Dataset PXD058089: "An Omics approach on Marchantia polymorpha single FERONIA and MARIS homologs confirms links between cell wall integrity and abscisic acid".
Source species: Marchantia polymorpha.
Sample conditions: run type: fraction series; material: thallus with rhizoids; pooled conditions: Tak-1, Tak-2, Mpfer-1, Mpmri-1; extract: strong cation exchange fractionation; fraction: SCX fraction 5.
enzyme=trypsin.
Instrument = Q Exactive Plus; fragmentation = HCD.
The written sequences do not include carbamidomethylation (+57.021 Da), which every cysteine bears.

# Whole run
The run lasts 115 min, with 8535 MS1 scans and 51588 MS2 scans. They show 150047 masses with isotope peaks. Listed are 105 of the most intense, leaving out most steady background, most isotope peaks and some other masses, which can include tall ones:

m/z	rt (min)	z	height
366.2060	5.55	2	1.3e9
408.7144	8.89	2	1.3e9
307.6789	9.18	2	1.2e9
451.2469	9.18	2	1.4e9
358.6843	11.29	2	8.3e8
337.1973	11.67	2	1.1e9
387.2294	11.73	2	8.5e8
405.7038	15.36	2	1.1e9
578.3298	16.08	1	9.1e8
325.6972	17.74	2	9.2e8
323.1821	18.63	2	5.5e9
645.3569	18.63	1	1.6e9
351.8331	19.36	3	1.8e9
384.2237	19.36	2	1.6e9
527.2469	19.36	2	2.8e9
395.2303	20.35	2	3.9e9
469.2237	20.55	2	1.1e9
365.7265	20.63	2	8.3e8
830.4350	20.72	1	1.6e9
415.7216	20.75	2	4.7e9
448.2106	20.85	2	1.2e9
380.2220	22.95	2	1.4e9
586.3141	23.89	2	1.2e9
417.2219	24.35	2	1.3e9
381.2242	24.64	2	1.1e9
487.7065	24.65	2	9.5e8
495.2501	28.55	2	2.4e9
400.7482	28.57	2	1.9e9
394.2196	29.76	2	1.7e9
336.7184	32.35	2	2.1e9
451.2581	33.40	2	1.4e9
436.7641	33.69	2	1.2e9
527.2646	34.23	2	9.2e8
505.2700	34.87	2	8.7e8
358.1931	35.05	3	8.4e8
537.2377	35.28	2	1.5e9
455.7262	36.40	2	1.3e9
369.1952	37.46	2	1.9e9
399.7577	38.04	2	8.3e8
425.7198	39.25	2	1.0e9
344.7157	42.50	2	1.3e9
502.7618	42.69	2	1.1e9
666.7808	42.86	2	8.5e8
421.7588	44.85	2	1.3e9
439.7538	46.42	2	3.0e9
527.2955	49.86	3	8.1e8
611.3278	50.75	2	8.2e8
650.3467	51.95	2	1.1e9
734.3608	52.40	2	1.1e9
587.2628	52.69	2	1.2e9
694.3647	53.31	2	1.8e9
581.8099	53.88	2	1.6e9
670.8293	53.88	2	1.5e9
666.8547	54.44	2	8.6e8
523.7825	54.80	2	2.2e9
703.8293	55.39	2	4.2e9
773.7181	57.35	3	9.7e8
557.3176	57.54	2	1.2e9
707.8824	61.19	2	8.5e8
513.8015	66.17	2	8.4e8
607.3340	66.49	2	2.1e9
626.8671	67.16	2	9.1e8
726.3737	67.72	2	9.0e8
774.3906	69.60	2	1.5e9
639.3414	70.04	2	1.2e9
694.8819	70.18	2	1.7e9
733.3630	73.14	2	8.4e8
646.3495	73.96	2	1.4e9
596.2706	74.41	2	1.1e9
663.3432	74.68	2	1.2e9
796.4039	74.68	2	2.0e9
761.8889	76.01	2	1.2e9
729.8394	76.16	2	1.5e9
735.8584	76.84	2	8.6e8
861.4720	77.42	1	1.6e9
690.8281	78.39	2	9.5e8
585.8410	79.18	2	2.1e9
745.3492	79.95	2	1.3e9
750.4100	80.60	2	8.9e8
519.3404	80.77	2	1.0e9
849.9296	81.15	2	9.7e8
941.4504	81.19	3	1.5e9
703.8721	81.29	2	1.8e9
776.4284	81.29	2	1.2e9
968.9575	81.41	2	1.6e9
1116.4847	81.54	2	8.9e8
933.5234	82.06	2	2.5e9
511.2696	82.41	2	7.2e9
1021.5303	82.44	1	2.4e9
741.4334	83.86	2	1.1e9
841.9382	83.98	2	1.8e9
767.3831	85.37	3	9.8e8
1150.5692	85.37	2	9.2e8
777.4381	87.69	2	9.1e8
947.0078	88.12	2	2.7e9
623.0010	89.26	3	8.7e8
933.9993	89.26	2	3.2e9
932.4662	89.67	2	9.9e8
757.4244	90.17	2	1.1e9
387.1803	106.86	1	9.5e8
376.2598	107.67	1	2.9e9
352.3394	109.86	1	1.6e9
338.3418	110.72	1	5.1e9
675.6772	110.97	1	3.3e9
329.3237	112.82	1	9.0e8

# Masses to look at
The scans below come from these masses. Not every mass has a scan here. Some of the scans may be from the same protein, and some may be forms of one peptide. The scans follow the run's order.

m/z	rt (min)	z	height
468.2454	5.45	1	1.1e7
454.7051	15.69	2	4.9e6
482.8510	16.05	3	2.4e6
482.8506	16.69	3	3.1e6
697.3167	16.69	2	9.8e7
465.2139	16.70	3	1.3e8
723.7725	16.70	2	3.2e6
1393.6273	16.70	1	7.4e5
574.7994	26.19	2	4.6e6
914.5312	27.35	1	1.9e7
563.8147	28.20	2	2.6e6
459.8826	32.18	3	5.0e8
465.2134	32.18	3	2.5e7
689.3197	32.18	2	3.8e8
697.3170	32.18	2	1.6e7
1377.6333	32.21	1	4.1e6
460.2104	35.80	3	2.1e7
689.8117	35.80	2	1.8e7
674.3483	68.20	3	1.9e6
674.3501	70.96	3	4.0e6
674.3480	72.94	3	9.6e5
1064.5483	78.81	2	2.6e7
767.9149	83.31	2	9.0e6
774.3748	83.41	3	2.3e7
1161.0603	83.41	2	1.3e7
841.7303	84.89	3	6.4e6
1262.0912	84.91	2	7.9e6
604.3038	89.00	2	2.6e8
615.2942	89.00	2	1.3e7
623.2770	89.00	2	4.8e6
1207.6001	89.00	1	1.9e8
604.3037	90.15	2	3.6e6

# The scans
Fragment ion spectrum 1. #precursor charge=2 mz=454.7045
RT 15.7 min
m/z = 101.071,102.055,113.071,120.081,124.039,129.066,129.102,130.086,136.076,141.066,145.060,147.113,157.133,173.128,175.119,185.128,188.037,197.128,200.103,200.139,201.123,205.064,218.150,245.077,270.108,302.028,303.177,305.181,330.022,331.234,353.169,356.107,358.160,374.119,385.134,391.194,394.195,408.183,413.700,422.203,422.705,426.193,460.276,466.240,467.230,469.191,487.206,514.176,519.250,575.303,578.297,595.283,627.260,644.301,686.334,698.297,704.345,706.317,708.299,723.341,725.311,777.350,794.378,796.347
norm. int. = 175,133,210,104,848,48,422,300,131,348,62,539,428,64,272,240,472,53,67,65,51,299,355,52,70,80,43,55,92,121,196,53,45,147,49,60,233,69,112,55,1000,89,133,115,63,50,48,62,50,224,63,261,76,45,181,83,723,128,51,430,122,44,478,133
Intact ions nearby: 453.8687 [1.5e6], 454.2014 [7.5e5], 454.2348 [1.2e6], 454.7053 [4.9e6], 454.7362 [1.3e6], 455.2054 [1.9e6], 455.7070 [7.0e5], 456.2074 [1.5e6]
Peak annotations: parent-CH4SO++ (422.705); y6 (704.345); y1 (147.113); y1-H2O (129.102); y2 (218.150); b2-CH4SO (141.066); y1-NH3 (130.086); b2 (205.064); y7-CH4SO++ (394.195); y5 (575.303); y6-H2O (686.334); internal-EDE (374.119); y4 (460.276); imm E (102.055); y3 (331.234); y7++ (426.193); b7-CH4SO (698.297); b6-CH4SO (627.260); b3-CH4SO (270.108); y2-H2O (200.139); b5-CH4SO (514.176); internal-EDE-H2O (356.107); y2-NH3 (201.123); b4-CH4SO (385.134); internal-EDEL (487.206); internal-DEL (358.160)
Possible identities: {"GM[+15.9949]EDELAK": "very high"}
Protein: 33 kDa subunit of oxygen evolving system of photosystem II (AXG93_4295s1910, A0A176WD99)

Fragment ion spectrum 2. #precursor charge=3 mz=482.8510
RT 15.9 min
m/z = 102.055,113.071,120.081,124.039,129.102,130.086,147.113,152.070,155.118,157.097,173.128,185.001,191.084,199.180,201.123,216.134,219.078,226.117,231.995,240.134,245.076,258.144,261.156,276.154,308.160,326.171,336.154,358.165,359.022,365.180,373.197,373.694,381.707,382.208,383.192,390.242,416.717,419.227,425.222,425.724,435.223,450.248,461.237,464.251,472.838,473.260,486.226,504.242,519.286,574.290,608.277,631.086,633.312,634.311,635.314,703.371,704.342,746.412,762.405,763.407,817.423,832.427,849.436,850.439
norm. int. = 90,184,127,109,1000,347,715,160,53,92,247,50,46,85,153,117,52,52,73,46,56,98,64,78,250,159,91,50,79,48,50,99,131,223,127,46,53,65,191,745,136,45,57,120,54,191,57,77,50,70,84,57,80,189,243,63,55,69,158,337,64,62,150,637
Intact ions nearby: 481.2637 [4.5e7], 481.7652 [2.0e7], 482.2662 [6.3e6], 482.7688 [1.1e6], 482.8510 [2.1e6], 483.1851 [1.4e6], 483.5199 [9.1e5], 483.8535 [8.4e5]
Peak annotations: y1-H2O (129.102); y1 (147.113); y1-NH3 (130.086); y5-NH3++ (308.160); y8-H2O++ (464.251); imm E (102.055); a3 (359.022); y4 (504.242); y2 (261.156); y6 (703.371); b5 (631.086); y4-H2O (486.226)
Possible identities: {"GM[+15.9949]EDELAKENNK with an iron(III) ion in place of three protons (+52.911 Da) (unlocalised)": "high"}
Protein: 33 kDa subunit of oxygen evolving system of photosystem II (AXG93_4295s1910, A0A176WD99)

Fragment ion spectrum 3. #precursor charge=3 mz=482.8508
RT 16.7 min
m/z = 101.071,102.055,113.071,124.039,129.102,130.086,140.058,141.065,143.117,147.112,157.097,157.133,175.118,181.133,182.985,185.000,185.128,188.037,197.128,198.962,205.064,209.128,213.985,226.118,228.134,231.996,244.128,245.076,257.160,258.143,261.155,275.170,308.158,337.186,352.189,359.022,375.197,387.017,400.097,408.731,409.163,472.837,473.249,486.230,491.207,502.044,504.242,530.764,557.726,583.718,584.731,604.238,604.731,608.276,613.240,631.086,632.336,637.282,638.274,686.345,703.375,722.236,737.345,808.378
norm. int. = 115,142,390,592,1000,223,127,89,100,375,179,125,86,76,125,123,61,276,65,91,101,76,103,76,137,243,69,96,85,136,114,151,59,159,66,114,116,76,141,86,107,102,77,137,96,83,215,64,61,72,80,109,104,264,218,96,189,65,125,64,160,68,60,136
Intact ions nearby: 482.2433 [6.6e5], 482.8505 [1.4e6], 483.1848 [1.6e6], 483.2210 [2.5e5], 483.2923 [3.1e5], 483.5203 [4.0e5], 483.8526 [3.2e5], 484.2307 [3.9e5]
Same precursor as scan 2. Shared peaks include that scan's b5, y1, y2, y4 and y6.
Peak annotations: y1-H2O (129.102); y1 (147.112); y1-NH3 (130.086); y4 (504.242); y5 (632.336); y6 (703.375); imm E (102.055); y4-H2O (486.230); y3 (375.197); y2 (261.155); a3 (359.022); b2 (205.064); b5 (631.086); b2-CH4SO (141.065); y7++ (408.731); b4 (502.044); y8++ (473.249); b3 (387.017); y2-NH3 (244.128); y6++ (352.189); y9++ (530.764); y6-NH3 (686.345); y5-NH3++ (308.158)
Possible identities: {"GM[+15.9949]EDELAKENNK and an iron(III) ion in place of three protons (+52.911 Da), position not fixed by the fragments": "high"}
Protein: 33 kDa subunit of oxygen evolving system of photosystem II (AXG93_4295s1910, A0A176WD99)

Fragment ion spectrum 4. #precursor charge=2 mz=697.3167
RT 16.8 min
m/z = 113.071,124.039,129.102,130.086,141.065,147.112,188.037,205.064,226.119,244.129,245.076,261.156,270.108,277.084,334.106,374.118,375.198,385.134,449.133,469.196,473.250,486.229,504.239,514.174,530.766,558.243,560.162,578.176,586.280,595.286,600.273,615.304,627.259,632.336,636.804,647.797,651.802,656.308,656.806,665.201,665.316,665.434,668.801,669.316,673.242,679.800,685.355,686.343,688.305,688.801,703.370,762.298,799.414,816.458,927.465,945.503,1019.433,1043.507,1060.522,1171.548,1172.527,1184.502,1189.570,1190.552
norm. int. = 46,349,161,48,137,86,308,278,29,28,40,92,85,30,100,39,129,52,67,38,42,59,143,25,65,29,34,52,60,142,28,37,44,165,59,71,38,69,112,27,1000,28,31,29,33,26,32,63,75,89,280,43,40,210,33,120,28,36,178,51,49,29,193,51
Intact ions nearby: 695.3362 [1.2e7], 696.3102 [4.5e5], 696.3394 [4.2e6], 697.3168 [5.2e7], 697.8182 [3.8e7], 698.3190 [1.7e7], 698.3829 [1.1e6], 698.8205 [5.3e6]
Against scan 3, the neutral mass is about 52.91 Da lighter. Shared peaks include scan 3's y1, y2, y3, y4, y5, y6, y8++ and y9++. Shifted by that mass: that scan's b3 to 334.106, b4 to 449.133, b5 to 578.176.
Peak annotations: parent-CH4SO++ (665.316); y6 (703.370); b2 (205.064); y7 (816.458); y10 (1189.570); y9 (1060.522); y5 (632.336); y1-H2O (129.102); y4 (504.239); y10++ (595.286); b2-CH4SO (141.065); y3 (375.198); y8 (945.503); b3 (334.106); y2 (261.156); parent-NH3++ (688.801); y1 (147.112); b3-CH4SO (270.108); parent-H2O++ (688.305); b4 (449.133); y9++ (530.766); y6-NH3 (686.343); y10-H2O++ (586.280); y11-CH4SO++ (636.804); y4-H2O (486.229); b4-CH4SO (385.134); b5 (578.176); y10-H2O (1171.548); y1-NH3 (130.086); b6-CH4SO (627.259); b7 (762.298); y8++ (473.250); internal-ED (245.076); internal-EDE (374.118); y5-NH3 (615.304); y9-NH3 (1043.507); b5-H2O (560.162); b6-H2O (673.242); y6-H2O (685.355); y11++ (668.801); internal-M[+15.9949]E (277.084); b10-H2O++ (558.243); y2-NH3 (244.129); b9 (1019.433); b5-CH4SO (514.174)
Possible identities: {"GM[+15.9949]EDELAKENNK": "very high"}
Protein: 33 kDa subunit of oxygen evolving system of photosystem II (AXG93_4295s1910, A0A176WD99)

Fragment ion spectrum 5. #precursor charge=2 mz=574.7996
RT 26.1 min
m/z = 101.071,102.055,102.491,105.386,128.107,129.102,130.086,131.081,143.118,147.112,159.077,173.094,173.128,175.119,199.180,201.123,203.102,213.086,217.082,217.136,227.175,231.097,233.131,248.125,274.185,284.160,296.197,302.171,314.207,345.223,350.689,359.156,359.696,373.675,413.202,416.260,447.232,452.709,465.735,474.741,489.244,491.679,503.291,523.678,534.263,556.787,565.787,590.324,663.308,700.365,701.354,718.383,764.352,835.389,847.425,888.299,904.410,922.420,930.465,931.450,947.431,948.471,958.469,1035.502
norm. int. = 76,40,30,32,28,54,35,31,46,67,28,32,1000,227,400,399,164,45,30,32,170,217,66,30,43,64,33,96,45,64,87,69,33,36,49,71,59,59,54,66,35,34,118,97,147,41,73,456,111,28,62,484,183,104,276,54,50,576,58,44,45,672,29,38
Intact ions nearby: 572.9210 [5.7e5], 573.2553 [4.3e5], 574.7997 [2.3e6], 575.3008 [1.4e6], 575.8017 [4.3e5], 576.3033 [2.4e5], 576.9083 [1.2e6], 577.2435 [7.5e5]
Peak annotations: a2 (173.128); y9 (948.471); y7 (718.383); y6 (590.324); b2 (201.123); y8 (847.425); y1 (175.119); internal-TE (231.097); internal-TE-CO (203.102); y5 (503.291); b3 (302.171); y7-H2O++ (350.689); imm Q (101.071); parent-H2O++ (565.787); y4 (416.260); internal-TEQ (359.156); y9++ (474.741); y3 (345.223); b3-H2O (284.160); y7-NH3 (701.354); y9-H2O (930.465); y9-H2O++ (465.735); b4-H2O (413.202); internal-TE-H2O (213.086); y9-NH3 (931.450); y2 (274.185); imm E (102.055); y7++ (359.696); internal-SA-CO (131.081); internal-SA (159.077); y7-H2O (700.365)
Possible identities: {"SITEQSSAAVR": "very high"}
Protein: Uncharacterized protein (AXG93_3256s1350, A0A176VIW0)

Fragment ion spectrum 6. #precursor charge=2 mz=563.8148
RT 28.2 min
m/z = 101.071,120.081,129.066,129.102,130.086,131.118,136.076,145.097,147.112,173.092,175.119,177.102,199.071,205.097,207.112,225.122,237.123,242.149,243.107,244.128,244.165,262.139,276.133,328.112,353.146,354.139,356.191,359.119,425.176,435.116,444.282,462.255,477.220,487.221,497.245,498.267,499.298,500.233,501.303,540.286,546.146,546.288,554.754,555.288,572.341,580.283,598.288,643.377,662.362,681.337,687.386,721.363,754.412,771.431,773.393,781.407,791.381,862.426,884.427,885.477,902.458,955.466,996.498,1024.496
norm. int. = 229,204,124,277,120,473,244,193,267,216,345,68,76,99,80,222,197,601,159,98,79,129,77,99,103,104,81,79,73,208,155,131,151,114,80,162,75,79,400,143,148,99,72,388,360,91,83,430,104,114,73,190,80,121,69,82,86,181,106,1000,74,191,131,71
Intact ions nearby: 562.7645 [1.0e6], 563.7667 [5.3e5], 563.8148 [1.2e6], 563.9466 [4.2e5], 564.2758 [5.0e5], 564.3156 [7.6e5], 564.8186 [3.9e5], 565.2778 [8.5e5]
Peak annotations: y9 (885.477); b2 (242.149); y7 (643.377); y5 (501.303); b5 (555.288); y6 (572.341); y1-H2O (129.102); y1 (147.112); imm Q (101.071); b2-NH3 (225.122); y10-H2O++ (498.267); internal-QN (243.107); y4 (444.282); internal-AG (129.066); y8 (771.431); y1-NH3 (130.086); b3 (356.191); y8-NH3 (754.412)
Possible identities: {"LQNQAAGPSLK": "very high"}
Protein: Uncharacterized protein (AXG93_3256s1350, A0A176VIW0)

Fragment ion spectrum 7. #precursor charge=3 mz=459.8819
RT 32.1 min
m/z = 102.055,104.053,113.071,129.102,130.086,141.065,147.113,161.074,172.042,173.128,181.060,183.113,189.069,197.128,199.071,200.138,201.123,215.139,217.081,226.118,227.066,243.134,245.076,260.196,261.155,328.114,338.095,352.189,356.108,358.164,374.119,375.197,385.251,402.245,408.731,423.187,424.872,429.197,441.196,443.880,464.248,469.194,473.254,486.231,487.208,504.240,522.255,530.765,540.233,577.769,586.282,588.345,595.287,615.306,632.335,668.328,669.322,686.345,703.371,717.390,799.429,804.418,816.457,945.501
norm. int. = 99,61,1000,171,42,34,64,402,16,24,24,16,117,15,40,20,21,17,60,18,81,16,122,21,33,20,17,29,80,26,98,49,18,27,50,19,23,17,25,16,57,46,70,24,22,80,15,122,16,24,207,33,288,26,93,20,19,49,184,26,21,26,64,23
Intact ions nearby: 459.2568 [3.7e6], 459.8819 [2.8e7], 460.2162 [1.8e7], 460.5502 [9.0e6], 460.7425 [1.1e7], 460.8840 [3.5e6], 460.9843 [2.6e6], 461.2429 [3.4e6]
Relative to scan 4, this peptide measures about 15.99 Da lighter. Shared peaks include scan 4's y4, y5, y6, y7, y8, y8++, y9++ and y10++. Moved by the same mass: scan 4's b2 to 189.069.
Peak annotations: a2 (161.074); y10++ (595.287); y10-H2O++ (586.282); y6 (703.371); y1-H2O (129.102); y9++ (530.765); internal-ED (245.076); b2 (189.069); imm E (102.055); internal-EDE (374.119); y5 (632.335); internal-ED-H2O (227.066); y4 (504.240); internal-EDE-H2O (356.108); y8++ (473.254); y1 (147.113); y7 (816.457); imm M (104.053); internal-ED-CO (217.081); y8-H2O++ (464.248); y7++ (408.731); y3 (375.197); y6-NH3 (686.345); y1-NH3 (130.086); y2 (261.155); y6++ (352.189); y5-NH3 (615.306); y4-H2O (486.231); y8 (945.501); y4-NH3 (487.208); y7-NH3 (799.429); internal-AK (200.138); internal-EL-CO (215.139); internal-DELA (429.197); internal-EL (243.134); y9-NH3++ (522.255)
Possible identities: {"GMEDELAKENNK": "very high"}
Protein: 33 kDa subunit of oxygen evolving system of photosystem II (AXG93_4295s1910, A0A176WD99)

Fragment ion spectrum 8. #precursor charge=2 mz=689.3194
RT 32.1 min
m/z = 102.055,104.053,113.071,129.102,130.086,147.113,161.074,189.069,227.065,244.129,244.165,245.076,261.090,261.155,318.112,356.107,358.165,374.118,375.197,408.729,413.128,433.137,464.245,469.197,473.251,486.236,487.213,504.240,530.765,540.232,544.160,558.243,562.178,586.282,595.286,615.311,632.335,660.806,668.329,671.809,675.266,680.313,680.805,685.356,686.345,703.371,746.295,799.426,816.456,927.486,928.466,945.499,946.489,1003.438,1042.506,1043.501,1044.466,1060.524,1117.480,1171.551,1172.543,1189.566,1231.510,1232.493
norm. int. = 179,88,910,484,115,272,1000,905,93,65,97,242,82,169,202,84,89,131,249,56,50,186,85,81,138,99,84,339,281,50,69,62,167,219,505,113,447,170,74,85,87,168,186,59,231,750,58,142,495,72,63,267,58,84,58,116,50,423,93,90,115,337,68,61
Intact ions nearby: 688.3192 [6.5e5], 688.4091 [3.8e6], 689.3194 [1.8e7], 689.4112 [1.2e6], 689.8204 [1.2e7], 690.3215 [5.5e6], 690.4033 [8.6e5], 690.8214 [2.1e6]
The same neutral mass as scan 7, in a different charge state and at about the same time. Recurring here: that scan's y5, y6, y7, y7++, y8, y8++, y9++ and y10++.
Peak annotations: a2 (161.074); b2 (189.069); y6 (703.371); y10++ (595.286); y7 (816.456); y1-H2O (129.102); y5 (632.335); y9 (1060.524); y4 (504.240); y10 (1189.566); y9++ (530.765); y1 (147.113); y8 (945.499); y3 (375.197); internal-ED (245.076); y6-NH3 (686.345); y10-H2O++ (586.282); b3 (318.112); b4 (433.137); parent-NH3++ (680.805); imm E (102.055); y11++ (660.806); y2 (261.155); parent-H2O++ (680.313); b5 (562.178); y7-NH3 (799.426); y8++ (473.251); internal-EDE (374.118); y9-NH3 (1043.501); y1-NH3 (130.086); y10-NH3 (1172.543); y5-NH3 (615.311); internal-ED-H2O (227.065); b10 (1117.480); y10-H2O (1171.551); imm M (104.053); b6 (675.266); y8-H2O++ (464.245); internal-EDE-H2O (356.107); b9 (1003.438); y4-NH3 (487.213); internal-ME (261.090); y8-H2O (927.486); y2-NH3 (244.129); y8-NH3 (928.466); y6-H2O (685.356); b7 (746.295); y9-H2O (1042.506); y7++ (408.729)
Possible identities: {"GMEDELAKENNK": "very high"}
Protein: 33 kDa subunit of oxygen evolving system of photosystem II (AXG93_4295s1910, A0A176WD99)

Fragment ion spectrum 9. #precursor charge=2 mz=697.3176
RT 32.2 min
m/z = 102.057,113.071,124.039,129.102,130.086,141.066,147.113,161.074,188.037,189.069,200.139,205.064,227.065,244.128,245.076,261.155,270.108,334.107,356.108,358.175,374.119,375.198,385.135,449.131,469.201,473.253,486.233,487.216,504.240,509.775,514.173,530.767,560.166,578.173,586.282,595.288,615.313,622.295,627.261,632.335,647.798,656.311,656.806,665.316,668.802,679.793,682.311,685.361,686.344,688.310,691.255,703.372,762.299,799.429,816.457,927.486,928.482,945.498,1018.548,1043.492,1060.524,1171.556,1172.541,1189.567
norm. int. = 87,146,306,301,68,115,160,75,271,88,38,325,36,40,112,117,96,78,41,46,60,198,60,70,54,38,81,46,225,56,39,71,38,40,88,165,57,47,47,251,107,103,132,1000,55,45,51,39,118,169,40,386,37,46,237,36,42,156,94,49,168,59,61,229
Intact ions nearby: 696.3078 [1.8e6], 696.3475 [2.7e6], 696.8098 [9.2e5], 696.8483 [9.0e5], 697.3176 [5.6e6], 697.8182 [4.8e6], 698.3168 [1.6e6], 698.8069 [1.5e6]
Same precursor as scan 4, but 15 min later. Shared peaks include that scan's y7, y8, y8++, y9, y9++, y10, y10++ and y11++.
Peak annotations: parent-CH4SO++ (665.316); y6 (703.372); b2 (205.064); y1-H2O (129.102); y5 (632.335); y7 (816.457); y10 (1189.567); y4 (504.240); y3 (375.198); parent-H2O++ (688.310); y9 (1060.524); y10++ (595.288); y1 (147.113); y8 (945.498); y6-NH3 (686.344); y2 (261.155); b2-CH4SO (141.066); internal-ED (245.076); b3-CH4SO (270.108); y10-H2O++ (586.282); y4-H2O (486.233); b3 (334.107); y9++ (530.767); b4 (449.131); y1-NH3 (130.086); y10-NH3 (1172.541); b4-CH4SO (385.135); internal-EDE (374.119); y10-H2O (1171.556); y5-NH3 (615.313); y11++ (668.802); y9-NH3 (1043.492); b6-CH4SO (627.261); y4-NH3 (487.216); y7-NH3 (799.429); y3-NH3 (358.175); y8-H2O iso1 (928.482); internal-EDE-H2O (356.108); y2-NH3 (244.128); b6 (691.255); b5 (578.173); b5-CH4SO (514.173); y6-H2O (685.361); internal-AK (200.139); y8++ (473.253); b5-H2O (560.166); b7 (762.299); y8-H2O (927.486); internal-ED-H2O (227.065)
Possible identities: {"GM[+15.9949]EDELAKENNK": "very high"}
Protein: 33 kDa subunit of oxygen evolving system of photosystem II (AXG93_4295s1910, A0A176WD99)

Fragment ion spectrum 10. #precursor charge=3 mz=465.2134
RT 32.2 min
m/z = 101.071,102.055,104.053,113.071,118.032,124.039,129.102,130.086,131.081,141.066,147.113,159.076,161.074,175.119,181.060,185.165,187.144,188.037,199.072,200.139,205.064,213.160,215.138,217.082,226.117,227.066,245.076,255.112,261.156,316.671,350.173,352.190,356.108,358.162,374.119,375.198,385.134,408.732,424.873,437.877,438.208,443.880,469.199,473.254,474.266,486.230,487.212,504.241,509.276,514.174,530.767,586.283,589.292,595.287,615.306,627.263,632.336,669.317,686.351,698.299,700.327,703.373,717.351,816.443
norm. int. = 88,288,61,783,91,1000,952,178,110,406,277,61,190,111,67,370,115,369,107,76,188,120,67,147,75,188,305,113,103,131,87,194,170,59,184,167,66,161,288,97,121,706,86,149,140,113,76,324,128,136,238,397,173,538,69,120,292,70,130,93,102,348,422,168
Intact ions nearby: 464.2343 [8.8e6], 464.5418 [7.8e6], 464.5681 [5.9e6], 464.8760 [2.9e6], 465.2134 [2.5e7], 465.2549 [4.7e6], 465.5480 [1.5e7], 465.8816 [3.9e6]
Same neutral mass as scan 4, at another charge, but 15 min later. Recurring here: scan 4's y2, y3, y4, y5, y6, y8++, y9++ and y10++.
Peak annotations: y1-H2O (129.102); parent-CH4SO+++ (443.880); y10++ (595.287); b2-CH4SO (141.066); y10-H2O++ (586.283); y6 (703.373); y4 (504.241); y5 (632.336); imm E (102.055); y1 (147.113); y9++ (530.767); y6++ (352.190); b2 (205.064); internal-EDE (374.119); y1-NH3 (130.086); internal-EDE-H2O (356.108); y3 (375.198); y7++ (408.732); y8++ (473.254); b5-CH4SO (514.174); y5++ (316.671); y6-NH3 (686.351); b6-CH4SO (627.263); y4-H2O (486.230); y2++ (131.081); y2 (261.156); b7-CH4SO (698.299); y4-NH3 (487.212); y5-NH3 (615.306); b4-CH4SO (385.134); imm M (104.053); internal-DEL (358.162)
Possible identities: {"GM[+15.9949]EDELAKENNK": "very high"}
Protein: 33 kDa subunit of oxygen evolving system of photosystem II (AXG93_4295s1910, A0A176WD99)

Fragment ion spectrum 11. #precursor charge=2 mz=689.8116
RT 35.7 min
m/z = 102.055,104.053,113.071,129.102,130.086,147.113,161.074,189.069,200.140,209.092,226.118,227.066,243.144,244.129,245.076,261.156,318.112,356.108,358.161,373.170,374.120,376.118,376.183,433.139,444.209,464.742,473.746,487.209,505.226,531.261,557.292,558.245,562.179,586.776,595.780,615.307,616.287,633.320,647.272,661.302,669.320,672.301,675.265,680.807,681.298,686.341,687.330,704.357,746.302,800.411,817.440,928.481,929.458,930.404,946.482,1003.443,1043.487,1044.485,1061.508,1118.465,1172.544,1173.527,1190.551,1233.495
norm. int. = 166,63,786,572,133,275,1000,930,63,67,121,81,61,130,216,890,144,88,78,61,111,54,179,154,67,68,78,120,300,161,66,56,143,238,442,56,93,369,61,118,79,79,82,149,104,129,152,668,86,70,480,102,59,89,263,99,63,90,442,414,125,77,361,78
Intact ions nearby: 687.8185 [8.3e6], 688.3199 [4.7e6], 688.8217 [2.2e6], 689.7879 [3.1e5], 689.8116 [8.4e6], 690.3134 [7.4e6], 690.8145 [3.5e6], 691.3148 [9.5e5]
Relative to scan 8, the neutral mass is about 0.98 Da heavier. Shared peaks include scan 8's b3, b4, b5, b6, b7, b9, y1 and y2. Moved by the same mass: scan 8's b10 to 1118.465, y3 to 376.183, y4 to 505.226, y5 to 633.320, y6 to 704.357.
Peak annotations: a2 (161.074); b2 (189.069); y2 (261.156); y6 (704.357); y1-H2O (129.102); y7 (817.440); y10++ (595.780); y9 (1061.508); b10 (1118.465); y5 (633.320); y10 (1190.551); y4 (505.226); y1 (147.113); y8 (946.482); y10-H2O++ (586.776); internal-ED (245.076); y3 (376.183); imm E (102.055); y9++ (531.261); b4 (433.139); y6-NH3 (687.330); parent-H2O++ (680.807); b3 (318.112); b5 (562.179); y1-NH3 (130.086); y2-NH3 (244.129); y6-H2O (686.341); y10-H2O (1172.544); y4-H2O (487.209); y11++ (661.302); internal-EDE (374.120); parent-NH3++ (681.298); y8-H2O (928.481); b9 (1003.443); y5-NH3 (616.287); y9-NH3 (1044.485); internal-EDE-H2O (356.108); b7 (746.302); b6 (675.265); internal-ED-H2O (227.066); y8++ (473.746); internal-DEL (358.161); y10-NH3 (1173.527); y7-NH3 (800.411); y8-H2O++ (464.742); internal-AKEN[+0.9840] (444.209); imm M (104.053); internal-AK (200.140); y2-H2O (243.144); a6 (647.272); internal-KEN[+0.9840] (373.170); y8-NH3 (929.458); y5-H2O (615.307); internal-MED (376.118)
Possible identities: {"GMEDELAKEN[+0.9840]NK": "very high"}
Protein: 33 kDa subunit of oxygen evolving system of photosystem II (AXG93_4295s1910, A0A176WD99)

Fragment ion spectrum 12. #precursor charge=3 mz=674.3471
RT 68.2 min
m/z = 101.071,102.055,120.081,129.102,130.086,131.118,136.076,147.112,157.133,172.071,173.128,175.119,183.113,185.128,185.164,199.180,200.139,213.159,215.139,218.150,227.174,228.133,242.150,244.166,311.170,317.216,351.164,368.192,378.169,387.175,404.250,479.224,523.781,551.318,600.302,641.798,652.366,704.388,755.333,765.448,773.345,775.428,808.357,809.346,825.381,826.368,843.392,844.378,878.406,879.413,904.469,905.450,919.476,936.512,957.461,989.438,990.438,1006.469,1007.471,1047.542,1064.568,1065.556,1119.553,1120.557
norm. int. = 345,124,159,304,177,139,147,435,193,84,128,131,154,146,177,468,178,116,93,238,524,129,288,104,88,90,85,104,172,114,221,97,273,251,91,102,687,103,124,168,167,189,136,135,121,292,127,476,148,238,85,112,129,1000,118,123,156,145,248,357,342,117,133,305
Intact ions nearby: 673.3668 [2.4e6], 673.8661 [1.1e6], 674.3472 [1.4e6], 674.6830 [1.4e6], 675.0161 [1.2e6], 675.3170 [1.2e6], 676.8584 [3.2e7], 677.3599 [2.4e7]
Peak annotations: y9 (936.512); y6 (652.366); b8 (844.378); y1 (147.112); y10-NH3 (1047.542); imm Q (101.071); y10 (1064.568); y1-H2O (129.102); b8-H2O (826.368); internal-LQ (242.150); y10-H2O++ (523.781); y5 (551.318); y2 (218.150); y4 (404.250); internal-AL-CO (157.133); y2-H2O (200.139); y1-NH3 (130.086); b7-H2O++ (378.169); y7 (765.448); b7 (773.345); imm F (120.081); internal-AL (185.128); internal-NI (228.133); b7-H2O (755.333); a1 (102.055); b9 (957.461); b7++ (387.175); internal-IT (215.139); y3 (317.216); internal-GN (172.071)
Possible identities: {"EN[+0.9840]NKNTAALQGNITFSVAK": "very low", "ENN[+0.9840]KNTAALQGNITFSVAK": "very low", "ENNKN[+0.9840]TAALQGNITFSVAK": "very low"}
The fragments leave the site open.
Protein: 33 kDa subunit of oxygen evolving system of photosystem II (AXG93_4295s1910, A0A176WD99)

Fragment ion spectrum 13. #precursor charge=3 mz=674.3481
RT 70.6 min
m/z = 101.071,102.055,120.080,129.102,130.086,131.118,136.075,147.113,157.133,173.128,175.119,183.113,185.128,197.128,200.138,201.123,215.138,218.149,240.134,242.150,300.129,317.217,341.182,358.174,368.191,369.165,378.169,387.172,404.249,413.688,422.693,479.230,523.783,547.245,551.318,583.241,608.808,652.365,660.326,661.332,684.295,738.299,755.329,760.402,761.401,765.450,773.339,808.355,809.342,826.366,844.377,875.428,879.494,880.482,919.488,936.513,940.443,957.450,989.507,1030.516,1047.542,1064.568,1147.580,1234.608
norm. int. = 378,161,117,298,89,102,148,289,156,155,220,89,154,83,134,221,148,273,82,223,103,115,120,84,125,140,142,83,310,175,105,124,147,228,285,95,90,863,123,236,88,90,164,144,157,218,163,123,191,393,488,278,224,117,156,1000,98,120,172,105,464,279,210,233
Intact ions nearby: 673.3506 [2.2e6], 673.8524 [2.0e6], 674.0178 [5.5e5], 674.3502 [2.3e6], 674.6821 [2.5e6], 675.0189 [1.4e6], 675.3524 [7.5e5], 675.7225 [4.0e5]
Peak annotations: y9 (936.513); y6 (652.365); b8 (844.377); y10-NH3 (1047.542); b8-H2O (826.366); imm Q (101.071); y4 (404.249); y1-H2O (129.102); y1 (147.113); y5 (551.318); y10 (1064.568); y2 (218.149); y8 (879.494); internal-LQ (242.150); y2-NH3 (201.123); y7 (765.450); b8-H2O++ (413.688); b7-H2O (755.329); b7 (773.339); a1 (102.055); y9-NH3 (919.488); internal-AL-CO (157.133); internal-AL (185.128); internal-IT (215.138); y10-H2O++ (523.783); b7-H2O++ (378.169); y2-H2O (200.138); b9++ (479.230); b9 (957.450); imm F (120.080); y3 (317.217); b8++ (422.693); internal-QGN (300.129); b9-NH3 (940.443); b5-H2O (583.241); y1-NH3 (130.086); b6-H2O (684.295); internal-N[+0.9840]NK (358.174); b7++ (387.172); internal-IT-H2O (197.128)
Possible identities: {"EN[+0.9840]NKNTAALQGNITFSVAK": "low", "ENN[+0.9840]KNTAALQGNITFSVAK": "very low", "ENNKN[+0.9840]TAALQGNITFSVAK": "very low"}
The fragments leave the site open.
Protein: 33 kDa subunit of oxygen evolving system of photosystem II (AXG93_4295s1910, A0A176WD99)

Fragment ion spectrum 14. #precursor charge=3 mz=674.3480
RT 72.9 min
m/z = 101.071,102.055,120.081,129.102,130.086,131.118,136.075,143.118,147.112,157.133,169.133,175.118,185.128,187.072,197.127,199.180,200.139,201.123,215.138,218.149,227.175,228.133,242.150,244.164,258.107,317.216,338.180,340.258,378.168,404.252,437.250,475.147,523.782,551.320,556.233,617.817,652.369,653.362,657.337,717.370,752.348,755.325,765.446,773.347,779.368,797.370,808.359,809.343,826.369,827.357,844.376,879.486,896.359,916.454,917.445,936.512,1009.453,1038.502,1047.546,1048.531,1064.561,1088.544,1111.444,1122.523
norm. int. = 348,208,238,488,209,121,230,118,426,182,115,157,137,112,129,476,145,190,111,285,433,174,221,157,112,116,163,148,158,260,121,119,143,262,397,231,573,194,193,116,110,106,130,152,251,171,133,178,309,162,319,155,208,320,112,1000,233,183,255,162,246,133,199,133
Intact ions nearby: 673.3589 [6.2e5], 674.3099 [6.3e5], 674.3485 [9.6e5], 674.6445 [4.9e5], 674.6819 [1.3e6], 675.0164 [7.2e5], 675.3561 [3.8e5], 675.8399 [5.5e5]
Peak annotations: y9 (936.512); y6 (652.369); y1-H2O (129.102); y1 (147.112); imm Q (101.071); b8 (844.376); b8-H2O (826.369); y2 (218.149); y5 (551.320); y4 (404.252); y10-NH3 (1047.546); y10 (1064.561); imm F (120.081); internal-LQ (242.150); y1-NH3 (130.086); a1 (102.055); y2-NH3 (201.123); internal-AL-CO (157.133); internal-NI (228.133); b8-NH3 (827.357); b7-H2O++ (378.168); y8 (879.486); b7 (773.347); y2-H2O (200.139); y10-H2O++ (523.782); internal-AL (185.128); y7 (765.446); internal-IT-H2O (197.127); y3 (317.216); internal-IT (215.138); b7-H2O (755.325)
Possible identities: {"EN[+0.9840]NKNTAALQGNITFSVAK": "very low", "ENN[+0.9840]KNTAALQGNITFSVAK": "very low", "ENNKN[+0.9840]TAALQGNITFSVAK": "very low"}
The fragments leave the site open.
Protein: 33 kDa subunit of oxygen evolving system of photosystem II (AXG93_4295s1910, A0A176WD99)

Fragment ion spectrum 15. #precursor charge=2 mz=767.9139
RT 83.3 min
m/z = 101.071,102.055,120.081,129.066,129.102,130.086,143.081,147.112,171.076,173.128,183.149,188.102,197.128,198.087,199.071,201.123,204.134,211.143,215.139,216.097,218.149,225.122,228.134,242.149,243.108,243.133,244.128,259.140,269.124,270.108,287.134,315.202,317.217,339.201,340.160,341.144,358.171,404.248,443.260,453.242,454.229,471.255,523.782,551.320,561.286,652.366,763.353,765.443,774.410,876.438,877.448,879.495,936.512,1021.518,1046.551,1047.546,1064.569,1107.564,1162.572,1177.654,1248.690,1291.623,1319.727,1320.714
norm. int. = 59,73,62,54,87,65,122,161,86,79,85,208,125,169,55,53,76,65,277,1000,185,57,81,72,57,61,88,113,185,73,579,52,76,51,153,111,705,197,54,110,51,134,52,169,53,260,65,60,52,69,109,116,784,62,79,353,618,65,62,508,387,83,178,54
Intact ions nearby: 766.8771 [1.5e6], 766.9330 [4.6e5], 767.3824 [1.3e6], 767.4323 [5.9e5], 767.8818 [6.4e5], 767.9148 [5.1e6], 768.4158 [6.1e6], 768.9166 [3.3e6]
Peak annotations: b2 (216.097); y9 (936.512); b4 (358.171); y10 (1064.569); b3 (287.134); y11 (1177.654); y12 (1248.690); y10-NH3 (1047.546); internal-IT (215.139); y6 (652.366); a2 (188.102); y4 (404.248); y2 (218.149); b3-H2O (269.124); y13 (1319.727); b2-H2O (198.087); y5 (551.320); y1 (147.112); b4-H2O (340.160); b5 (471.255); internal-IT-H2O (197.128); internal-AA (143.081); y8 (879.495); a3 (259.140); b4-NH3 (341.144); b5-H2O (453.242); internal-TAA (244.128); y1-H2O (129.102); internal-NI (228.134); y10-H2O (1046.551); y3 (317.217); b3-NH3 (270.108); internal-LQ (242.149); y1-NH3 (130.086); imm F (120.081); y7 (765.443); imm Q (101.071); b2-NH3 (199.071); a5 (443.260); y2-NH3 (201.123); y10-H2O++ (523.782); b5-NH3 (454.229)
Possible identities: {"NTAALQGNITFSVAK": "very high"}
Protein: 33 kDa subunit of oxygen evolving system of photosystem II (AXG93_4295s1910, A0A176WD99)

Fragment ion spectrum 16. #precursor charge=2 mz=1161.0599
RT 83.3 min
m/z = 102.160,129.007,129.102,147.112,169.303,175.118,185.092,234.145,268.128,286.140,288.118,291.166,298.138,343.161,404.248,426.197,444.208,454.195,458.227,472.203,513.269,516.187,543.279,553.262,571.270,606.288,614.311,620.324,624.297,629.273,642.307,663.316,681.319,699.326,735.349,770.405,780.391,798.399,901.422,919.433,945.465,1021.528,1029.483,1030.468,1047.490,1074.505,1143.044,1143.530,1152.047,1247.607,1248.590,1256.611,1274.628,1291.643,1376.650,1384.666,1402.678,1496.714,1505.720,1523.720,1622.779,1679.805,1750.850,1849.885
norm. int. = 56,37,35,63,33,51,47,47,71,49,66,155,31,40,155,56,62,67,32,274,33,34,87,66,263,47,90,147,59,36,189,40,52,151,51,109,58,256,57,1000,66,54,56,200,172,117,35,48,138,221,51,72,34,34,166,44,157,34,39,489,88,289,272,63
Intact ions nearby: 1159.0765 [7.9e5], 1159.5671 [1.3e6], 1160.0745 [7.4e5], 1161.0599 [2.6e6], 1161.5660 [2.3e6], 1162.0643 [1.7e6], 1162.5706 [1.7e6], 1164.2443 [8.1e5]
Peak annotations: y9 (919.433); y14 (1523.720); y16 (1679.805); b5 (472.203); y17 (1750.850); b6 (571.270); b9 (798.399); y12 (1247.607); y10-NH3 (1030.468); b7 (642.307); y10 (1047.490); y13 (1376.650); b14 (1402.678); y3 (291.166); y4 (404.248); b8 (699.326); y6 (620.324); parent-H2O++ (1152.047); b11 (1074.505); a9 (770.405); a7 (614.311); y15 (1622.779); a6 (543.279); b13-H2O (1256.611); b3-H2O (268.128); b5-H2O (454.195); internal-TGE (288.118); b10 (945.465); b6-H2O (553.262); y1 (147.112); a5 (444.208); b9-H2O (780.391); y9-H2O (901.422); y10-H2O (1029.483); b8-H2O (681.319); y7 (735.349); b3 (286.140); b12-H2O (1143.530); b2 (185.092); y2 (234.145); b14-H2O (1384.666); b4 (343.161); y14-H2O (1505.720); internal-PSDTDL (629.273); y1-H2O (129.102); b13 (1274.628); internal-ESIQ (458.227)
Possible identities: {"PSTGEVAGVFESIQPSDTDLGSK": "very high"}
Protein: 33 kDa subunit of oxygen evolving system of photosystem II (AXG93_4295s1910, A0A176WD99)

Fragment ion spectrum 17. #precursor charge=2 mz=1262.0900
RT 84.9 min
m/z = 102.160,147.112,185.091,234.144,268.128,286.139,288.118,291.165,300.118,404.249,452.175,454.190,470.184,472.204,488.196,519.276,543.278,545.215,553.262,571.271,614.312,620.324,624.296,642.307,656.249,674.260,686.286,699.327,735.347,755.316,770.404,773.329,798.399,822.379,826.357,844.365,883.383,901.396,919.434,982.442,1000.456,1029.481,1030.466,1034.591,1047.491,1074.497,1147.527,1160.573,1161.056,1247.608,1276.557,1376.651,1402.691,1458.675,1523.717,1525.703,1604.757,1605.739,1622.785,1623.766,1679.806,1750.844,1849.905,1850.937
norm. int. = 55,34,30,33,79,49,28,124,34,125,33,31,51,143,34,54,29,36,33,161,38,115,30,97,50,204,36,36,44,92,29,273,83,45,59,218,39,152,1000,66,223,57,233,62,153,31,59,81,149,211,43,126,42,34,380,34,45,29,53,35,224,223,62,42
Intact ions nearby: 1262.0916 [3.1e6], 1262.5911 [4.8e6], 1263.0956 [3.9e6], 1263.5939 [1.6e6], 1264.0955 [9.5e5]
Against scan 16, this peptide measures about 202.06 Da heavier. Recurring here: scan 16's y9, y10, y12, y13, y14, y15, y16 and y17. Moved by the same mass: that scan's b3 to 488.196 (b5 here), b4 to 545.215 (b6 here), b5 to 674.260 (b7 here), b6 to 773.329 (b8 here), b7 to 844.365 (b9 here).
Peak annotations: y9 (919.434); y14 (1523.717); b8 (773.329); y10-NH3 (1030.466); y16 (1679.806); b11 (1000.456); y17 (1750.844); b9 (844.365); y12 (1247.608); b7 (674.260); internal-PSTGEV (571.271); y10 (1047.491); y23++ (1161.056); internal-PSTGE (472.204); y13 (1376.651); y4 (404.249); y3 (291.165); y6 (620.324); b8-H2O (755.316); y11 (1160.573); internal-PST-H2O (268.128); b11-H2O (982.442); y18 (1849.905); b9-H2O (826.357); b12 (1147.527); y10-H2O (1029.481); y5 (519.276); y15 (1622.785); b5-H2O (470.184); b7-H2O (656.249); internal-PST (286.139); y8 (822.379); y7 (735.347); b13 (1276.557); b10-H2O (883.383); b6 (545.215); b3 (300.118); b15-H2O (1458.675); y1 (147.112); b5 (488.196); y2 (234.144); internal-PS (185.091); internal-TGE (288.118)
Possible identities: {"SDPSTGEVAGVFESIQPSDTDLGSK": "very high"}
Protein: 33 kDa subunit of oxygen evolving system of photosystem II (AXG93_4295s1910, A0A176WD99)

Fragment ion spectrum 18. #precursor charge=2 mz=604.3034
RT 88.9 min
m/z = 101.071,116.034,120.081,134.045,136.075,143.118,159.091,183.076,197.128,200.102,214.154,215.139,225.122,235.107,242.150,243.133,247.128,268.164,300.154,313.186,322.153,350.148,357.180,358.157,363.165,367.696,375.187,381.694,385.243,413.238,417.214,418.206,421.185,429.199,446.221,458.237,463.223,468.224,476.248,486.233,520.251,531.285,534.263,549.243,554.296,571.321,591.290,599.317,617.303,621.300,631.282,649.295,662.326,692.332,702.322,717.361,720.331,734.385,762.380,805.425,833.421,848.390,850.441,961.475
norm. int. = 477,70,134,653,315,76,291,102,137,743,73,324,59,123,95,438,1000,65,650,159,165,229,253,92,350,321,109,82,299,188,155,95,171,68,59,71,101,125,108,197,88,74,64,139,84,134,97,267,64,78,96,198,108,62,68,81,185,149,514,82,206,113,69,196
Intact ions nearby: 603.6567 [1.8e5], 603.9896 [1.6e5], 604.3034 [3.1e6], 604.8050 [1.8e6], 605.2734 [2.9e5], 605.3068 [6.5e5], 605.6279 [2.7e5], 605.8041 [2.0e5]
Peak annotations: y2 (247.128); internal-AQ (200.102); y1 (134.045); b3 (300.154); b6 (762.380); imm Q (101.071); b2 (243.133); internal-YAQ (363.165); a2 (215.139); imm Y (136.075); a4 (385.243); imm W (159.091); b5 (599.317); y3-H2O (357.180); internal-WY (350.148); b7 (833.421); internal-EGIW (486.233); b8 (961.475); b4 (413.238); internal-WYA (421.185); internal-WY-CO (322.153); internal-AQL (313.186); a6 (734.385); internal-WYAQ (549.243); a5 (571.321); internal-YA (235.107); y3 (375.187); internal-YAQL (476.248); internal-QL (242.150); y3-NH3 (358.157); internal-GIWY (520.251); a7 (805.425); internal-QL-CO (214.154); y1-H2O (116.034); y4-NH3 (429.199); b2-H2O (225.122); y4 (446.221)
Possible identities: {"IEGIWYAQLD": "very high"}
Protein: 33 kDa subunit of oxygen evolving system of photosystem II (AXG93_4295s1910, A0A176WD99)

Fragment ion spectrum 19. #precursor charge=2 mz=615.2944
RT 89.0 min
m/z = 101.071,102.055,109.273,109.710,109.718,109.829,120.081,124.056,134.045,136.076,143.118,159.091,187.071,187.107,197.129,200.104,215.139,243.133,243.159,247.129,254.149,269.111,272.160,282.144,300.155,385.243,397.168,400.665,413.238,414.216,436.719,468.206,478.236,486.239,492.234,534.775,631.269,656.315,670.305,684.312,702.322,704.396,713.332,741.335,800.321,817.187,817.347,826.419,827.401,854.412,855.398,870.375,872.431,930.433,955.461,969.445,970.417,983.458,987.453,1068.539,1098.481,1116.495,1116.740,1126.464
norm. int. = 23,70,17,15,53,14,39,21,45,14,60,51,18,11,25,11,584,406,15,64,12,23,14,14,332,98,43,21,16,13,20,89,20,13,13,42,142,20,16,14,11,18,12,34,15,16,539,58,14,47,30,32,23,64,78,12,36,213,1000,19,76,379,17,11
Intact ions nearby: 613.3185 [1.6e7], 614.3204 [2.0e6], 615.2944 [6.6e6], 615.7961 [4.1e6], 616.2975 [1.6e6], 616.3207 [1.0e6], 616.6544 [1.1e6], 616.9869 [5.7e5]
Peak annotations: nothing assigned
Possible identities: no confident match

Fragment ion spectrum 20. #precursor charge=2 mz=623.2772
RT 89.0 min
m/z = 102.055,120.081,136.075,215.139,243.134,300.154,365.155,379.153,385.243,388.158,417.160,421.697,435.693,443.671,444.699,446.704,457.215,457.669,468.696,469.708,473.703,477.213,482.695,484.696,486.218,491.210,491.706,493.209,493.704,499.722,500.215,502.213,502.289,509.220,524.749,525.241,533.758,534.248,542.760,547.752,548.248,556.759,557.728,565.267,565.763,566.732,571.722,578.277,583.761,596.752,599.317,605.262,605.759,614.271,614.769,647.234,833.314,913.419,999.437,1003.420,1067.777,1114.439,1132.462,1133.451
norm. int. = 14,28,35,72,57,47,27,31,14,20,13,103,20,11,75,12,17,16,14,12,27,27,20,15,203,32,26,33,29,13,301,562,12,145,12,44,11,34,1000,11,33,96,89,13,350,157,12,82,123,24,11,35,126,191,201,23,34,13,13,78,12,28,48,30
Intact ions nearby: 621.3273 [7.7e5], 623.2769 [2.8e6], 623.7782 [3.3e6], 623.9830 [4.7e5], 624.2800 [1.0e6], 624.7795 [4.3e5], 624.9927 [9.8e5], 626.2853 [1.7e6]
Compared with scan 18, this peptide measures about 37.95 Da heavier. Shared peaks include scan 18's b2, b3 and b5.
Peak annotations: parent-NH3++ (614.769); parent-H2O++ (614.271); y8 (1003.420); a2 (215.139); b2 (243.134); y9 (1132.462); b3 (300.154); imm Y (136.075); y6 (833.314); y5 (647.234); imm E (102.055); b5 (599.317)
Possible identities: {"IEGIWYAQLD + a calcium ion in place of two protons (+37.947 Da) (site open)": "moderate"}
Protein: 33 kDa subunit of oxygen evolving system of photosystem II (AXG93_4295s1910, A0A176WD99), if the peptide is right

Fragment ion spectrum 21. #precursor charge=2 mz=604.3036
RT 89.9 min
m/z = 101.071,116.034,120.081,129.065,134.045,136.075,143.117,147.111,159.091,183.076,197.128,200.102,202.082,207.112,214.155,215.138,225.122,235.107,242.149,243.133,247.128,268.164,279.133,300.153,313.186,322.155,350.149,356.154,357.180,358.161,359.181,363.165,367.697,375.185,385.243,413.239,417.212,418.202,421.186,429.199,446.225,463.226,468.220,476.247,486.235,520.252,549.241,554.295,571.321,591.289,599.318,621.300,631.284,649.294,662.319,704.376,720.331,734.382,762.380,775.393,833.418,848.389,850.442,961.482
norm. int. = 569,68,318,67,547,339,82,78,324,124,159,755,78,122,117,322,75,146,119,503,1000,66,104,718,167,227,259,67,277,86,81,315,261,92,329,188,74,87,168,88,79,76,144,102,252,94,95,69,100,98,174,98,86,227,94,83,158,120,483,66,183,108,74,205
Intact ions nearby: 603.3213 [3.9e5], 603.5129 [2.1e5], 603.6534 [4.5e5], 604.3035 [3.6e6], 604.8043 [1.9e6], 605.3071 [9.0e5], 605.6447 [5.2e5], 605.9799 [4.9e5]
Same precursor as scan 18. The peaks in common include that scan's b5, b6, b7, b8, y1, y2, y3 and y4.
Peak annotations: y2 (247.128); internal-AQ (200.102); b3 (300.153); imm Q (101.071); y1 (134.045); b2 (243.133); b6 (762.380); imm Y (136.075); a4 (385.243); imm W (159.091); a2 (215.138); internal-YAQ (363.165); y3-H2O (357.180); internal-WY (350.149); internal-EGIW (486.235); internal-WY-CO (322.155); b8 (961.482); b4 (413.239); b7 (833.418); b5 (599.318); internal-WYA (421.186); internal-AQL (313.186); internal-YA (235.107); internal-YA-CO (207.112); a6 (734.382); internal-QL (242.149); internal-QL-CO (214.155); internal-YAQL (476.247); a5 (571.321); internal-WYAQ (549.241); internal-GIWY (520.252); y3 (375.185); y4-NH3 (429.199); y3-NH3 (358.161); y4 (446.225); b2-H2O (225.122); y1-H2O (116.034)
Possible identities: {"IEGIWYAQLD": "very high"}
Protein: 33 kDa subunit of oxygen evolving system of photosystem II (AXG93_4295s1910, A0A176WD99)

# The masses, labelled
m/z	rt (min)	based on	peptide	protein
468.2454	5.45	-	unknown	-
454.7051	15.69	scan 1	GM[+15.9949]EDELAK	33 kDa subunit of oxygen evolving system of photosystem II (A0A176WD99)
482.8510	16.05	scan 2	GM[+15.9949]EDELAKENNK with an iron(III) ion in place of three protons (+52.911 Da) (unlocalised)	33 kDa subunit of oxygen evolving system of photosystem II (A0A176WD99)
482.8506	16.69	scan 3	GM[+15.9949]EDELAKENNK, carrying an iron(III) ion in place of three protons (+52.911 Da) at an undetermined site	33 kDa subunit of oxygen evolving system of photosystem II (A0A176WD99)
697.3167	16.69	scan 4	GM[+15.9949]EDELAKENNK	33 kDa subunit of oxygen evolving system of photosystem II (A0A176WD99)
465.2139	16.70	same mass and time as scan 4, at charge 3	GM[+15.9949]EDELAKENNK	33 kDa subunit of oxygen evolving system of photosystem II (A0A176WD99)
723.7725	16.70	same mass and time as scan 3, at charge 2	GM[+15.9949]EDELAKENNK with an iron(III) ion in place of three protons (+52.911 Da); the site is not settled	33 kDa subunit of oxygen evolving system of photosystem II (A0A176WD99)
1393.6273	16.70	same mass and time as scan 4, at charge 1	GM[+15.9949]EDELAKENNK	33 kDa subunit of oxygen evolving system of photosystem II (A0A176WD99)
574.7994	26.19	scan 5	SITEQSSAAVR	Uncharacterized protein (A0A176VIW0)
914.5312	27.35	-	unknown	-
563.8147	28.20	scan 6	LQNQAAGPSLK	Uncharacterized protein (A0A176VIW0)
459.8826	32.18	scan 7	GMEDELAKENNK	33 kDa subunit of oxygen evolving system of photosystem II (A0A176WD99)
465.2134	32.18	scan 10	GM[+15.9949]EDELAKENNK	33 kDa subunit of oxygen evolving system of photosystem II (A0A176WD99)
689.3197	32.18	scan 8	GMEDELAKENNK	33 kDa subunit of oxygen evolving system of photosystem II (A0A176WD99)
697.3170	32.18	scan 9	GM[+15.9949]EDELAKENNK	33 kDa subunit of oxygen evolving system of photosystem II (A0A176WD99)
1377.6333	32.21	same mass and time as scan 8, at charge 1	GMEDELAKENNK	33 kDa subunit of oxygen evolving system of photosystem II (A0A176WD99)
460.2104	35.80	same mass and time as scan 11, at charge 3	GMEDELAKEN[+0.9840]NK	33 kDa subunit of oxygen evolving system of photosystem II (A0A176WD99)
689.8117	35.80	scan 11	GMEDELAKEN[+0.9840]NK	33 kDa subunit of oxygen evolving system of photosystem II (A0A176WD99)
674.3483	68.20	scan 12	EN[+0.9840]NKNTAALQGNITFSVAK (site uncertain)	33 kDa subunit of oxygen evolving system of photosystem II (A0A176WD99)
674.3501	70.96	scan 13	EN[+0.9840]NKNTAALQGNITFSVAK (site uncertain)	33 kDa subunit of oxygen evolving system of photosystem II (A0A176WD99)
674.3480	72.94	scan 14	EN[+0.9840]NKNTAALQGNITFSVAK (site uncertain)	33 kDa subunit of oxygen evolving system of photosystem II (A0A176WD99)
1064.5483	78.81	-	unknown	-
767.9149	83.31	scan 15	NTAALQGNITFSVAK	33 kDa subunit of oxygen evolving system of photosystem II (A0A176WD99)
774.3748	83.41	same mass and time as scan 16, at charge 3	PSTGEVAGVFESIQPSDTDLGSK	33 kDa subunit of oxygen evolving system of photosystem II (A0A176WD99)
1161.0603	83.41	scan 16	PSTGEVAGVFESIQPSDTDLGSK	33 kDa subunit of oxygen evolving system of photosystem II (A0A176WD99)
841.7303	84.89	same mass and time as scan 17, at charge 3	SDPSTGEVAGVFESIQPSDTDLGSK	33 kDa subunit of oxygen evolving system of photosystem II (A0A176WD99)
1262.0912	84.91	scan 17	SDPSTGEVAGVFESIQPSDTDLGSK	33 kDa subunit of oxygen evolving system of photosystem II (A0A176WD99)
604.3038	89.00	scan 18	IEGIWYAQLD	33 kDa subunit of oxygen evolving system of photosystem II (A0A176WD99)
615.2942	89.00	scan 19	unknown	-
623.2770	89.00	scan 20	IEGIWYAQLD + a calcium ion in place of two protons (+37.947 Da) (site open) (uncertain)	33 kDa subunit of oxygen evolving system of photosystem II (A0A176WD99), if the peptide is right
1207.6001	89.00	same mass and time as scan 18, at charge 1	IEGIWYAQLD	33 kDa subunit of oxygen evolving system of photosystem II (A0A176WD99)
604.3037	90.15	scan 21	IEGIWYAQLD	33 kDa subunit of oxygen evolving system of photosystem II (A0A176WD99)

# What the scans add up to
- Scans 1, 2, 3, 4, 7, 8, 9, 10, 11, 12, 13, 14, 15, 16, 17, 18 and 21: 7 peptides of 33 kDa subunit of oxygen evolving system of photosystem II (AXG93_4295s1910, A0A176WD99). These scans cover residues 262-313 and 320-329 of its 329 residues. Scan 20 may belong here too.
- Scans 5 and 6: 2 peptides of Uncharacterized protein (AXG93_3256s1350, A0A176VIW0). These scans cover residues 515-525 and 910-920 of its 1540 residues.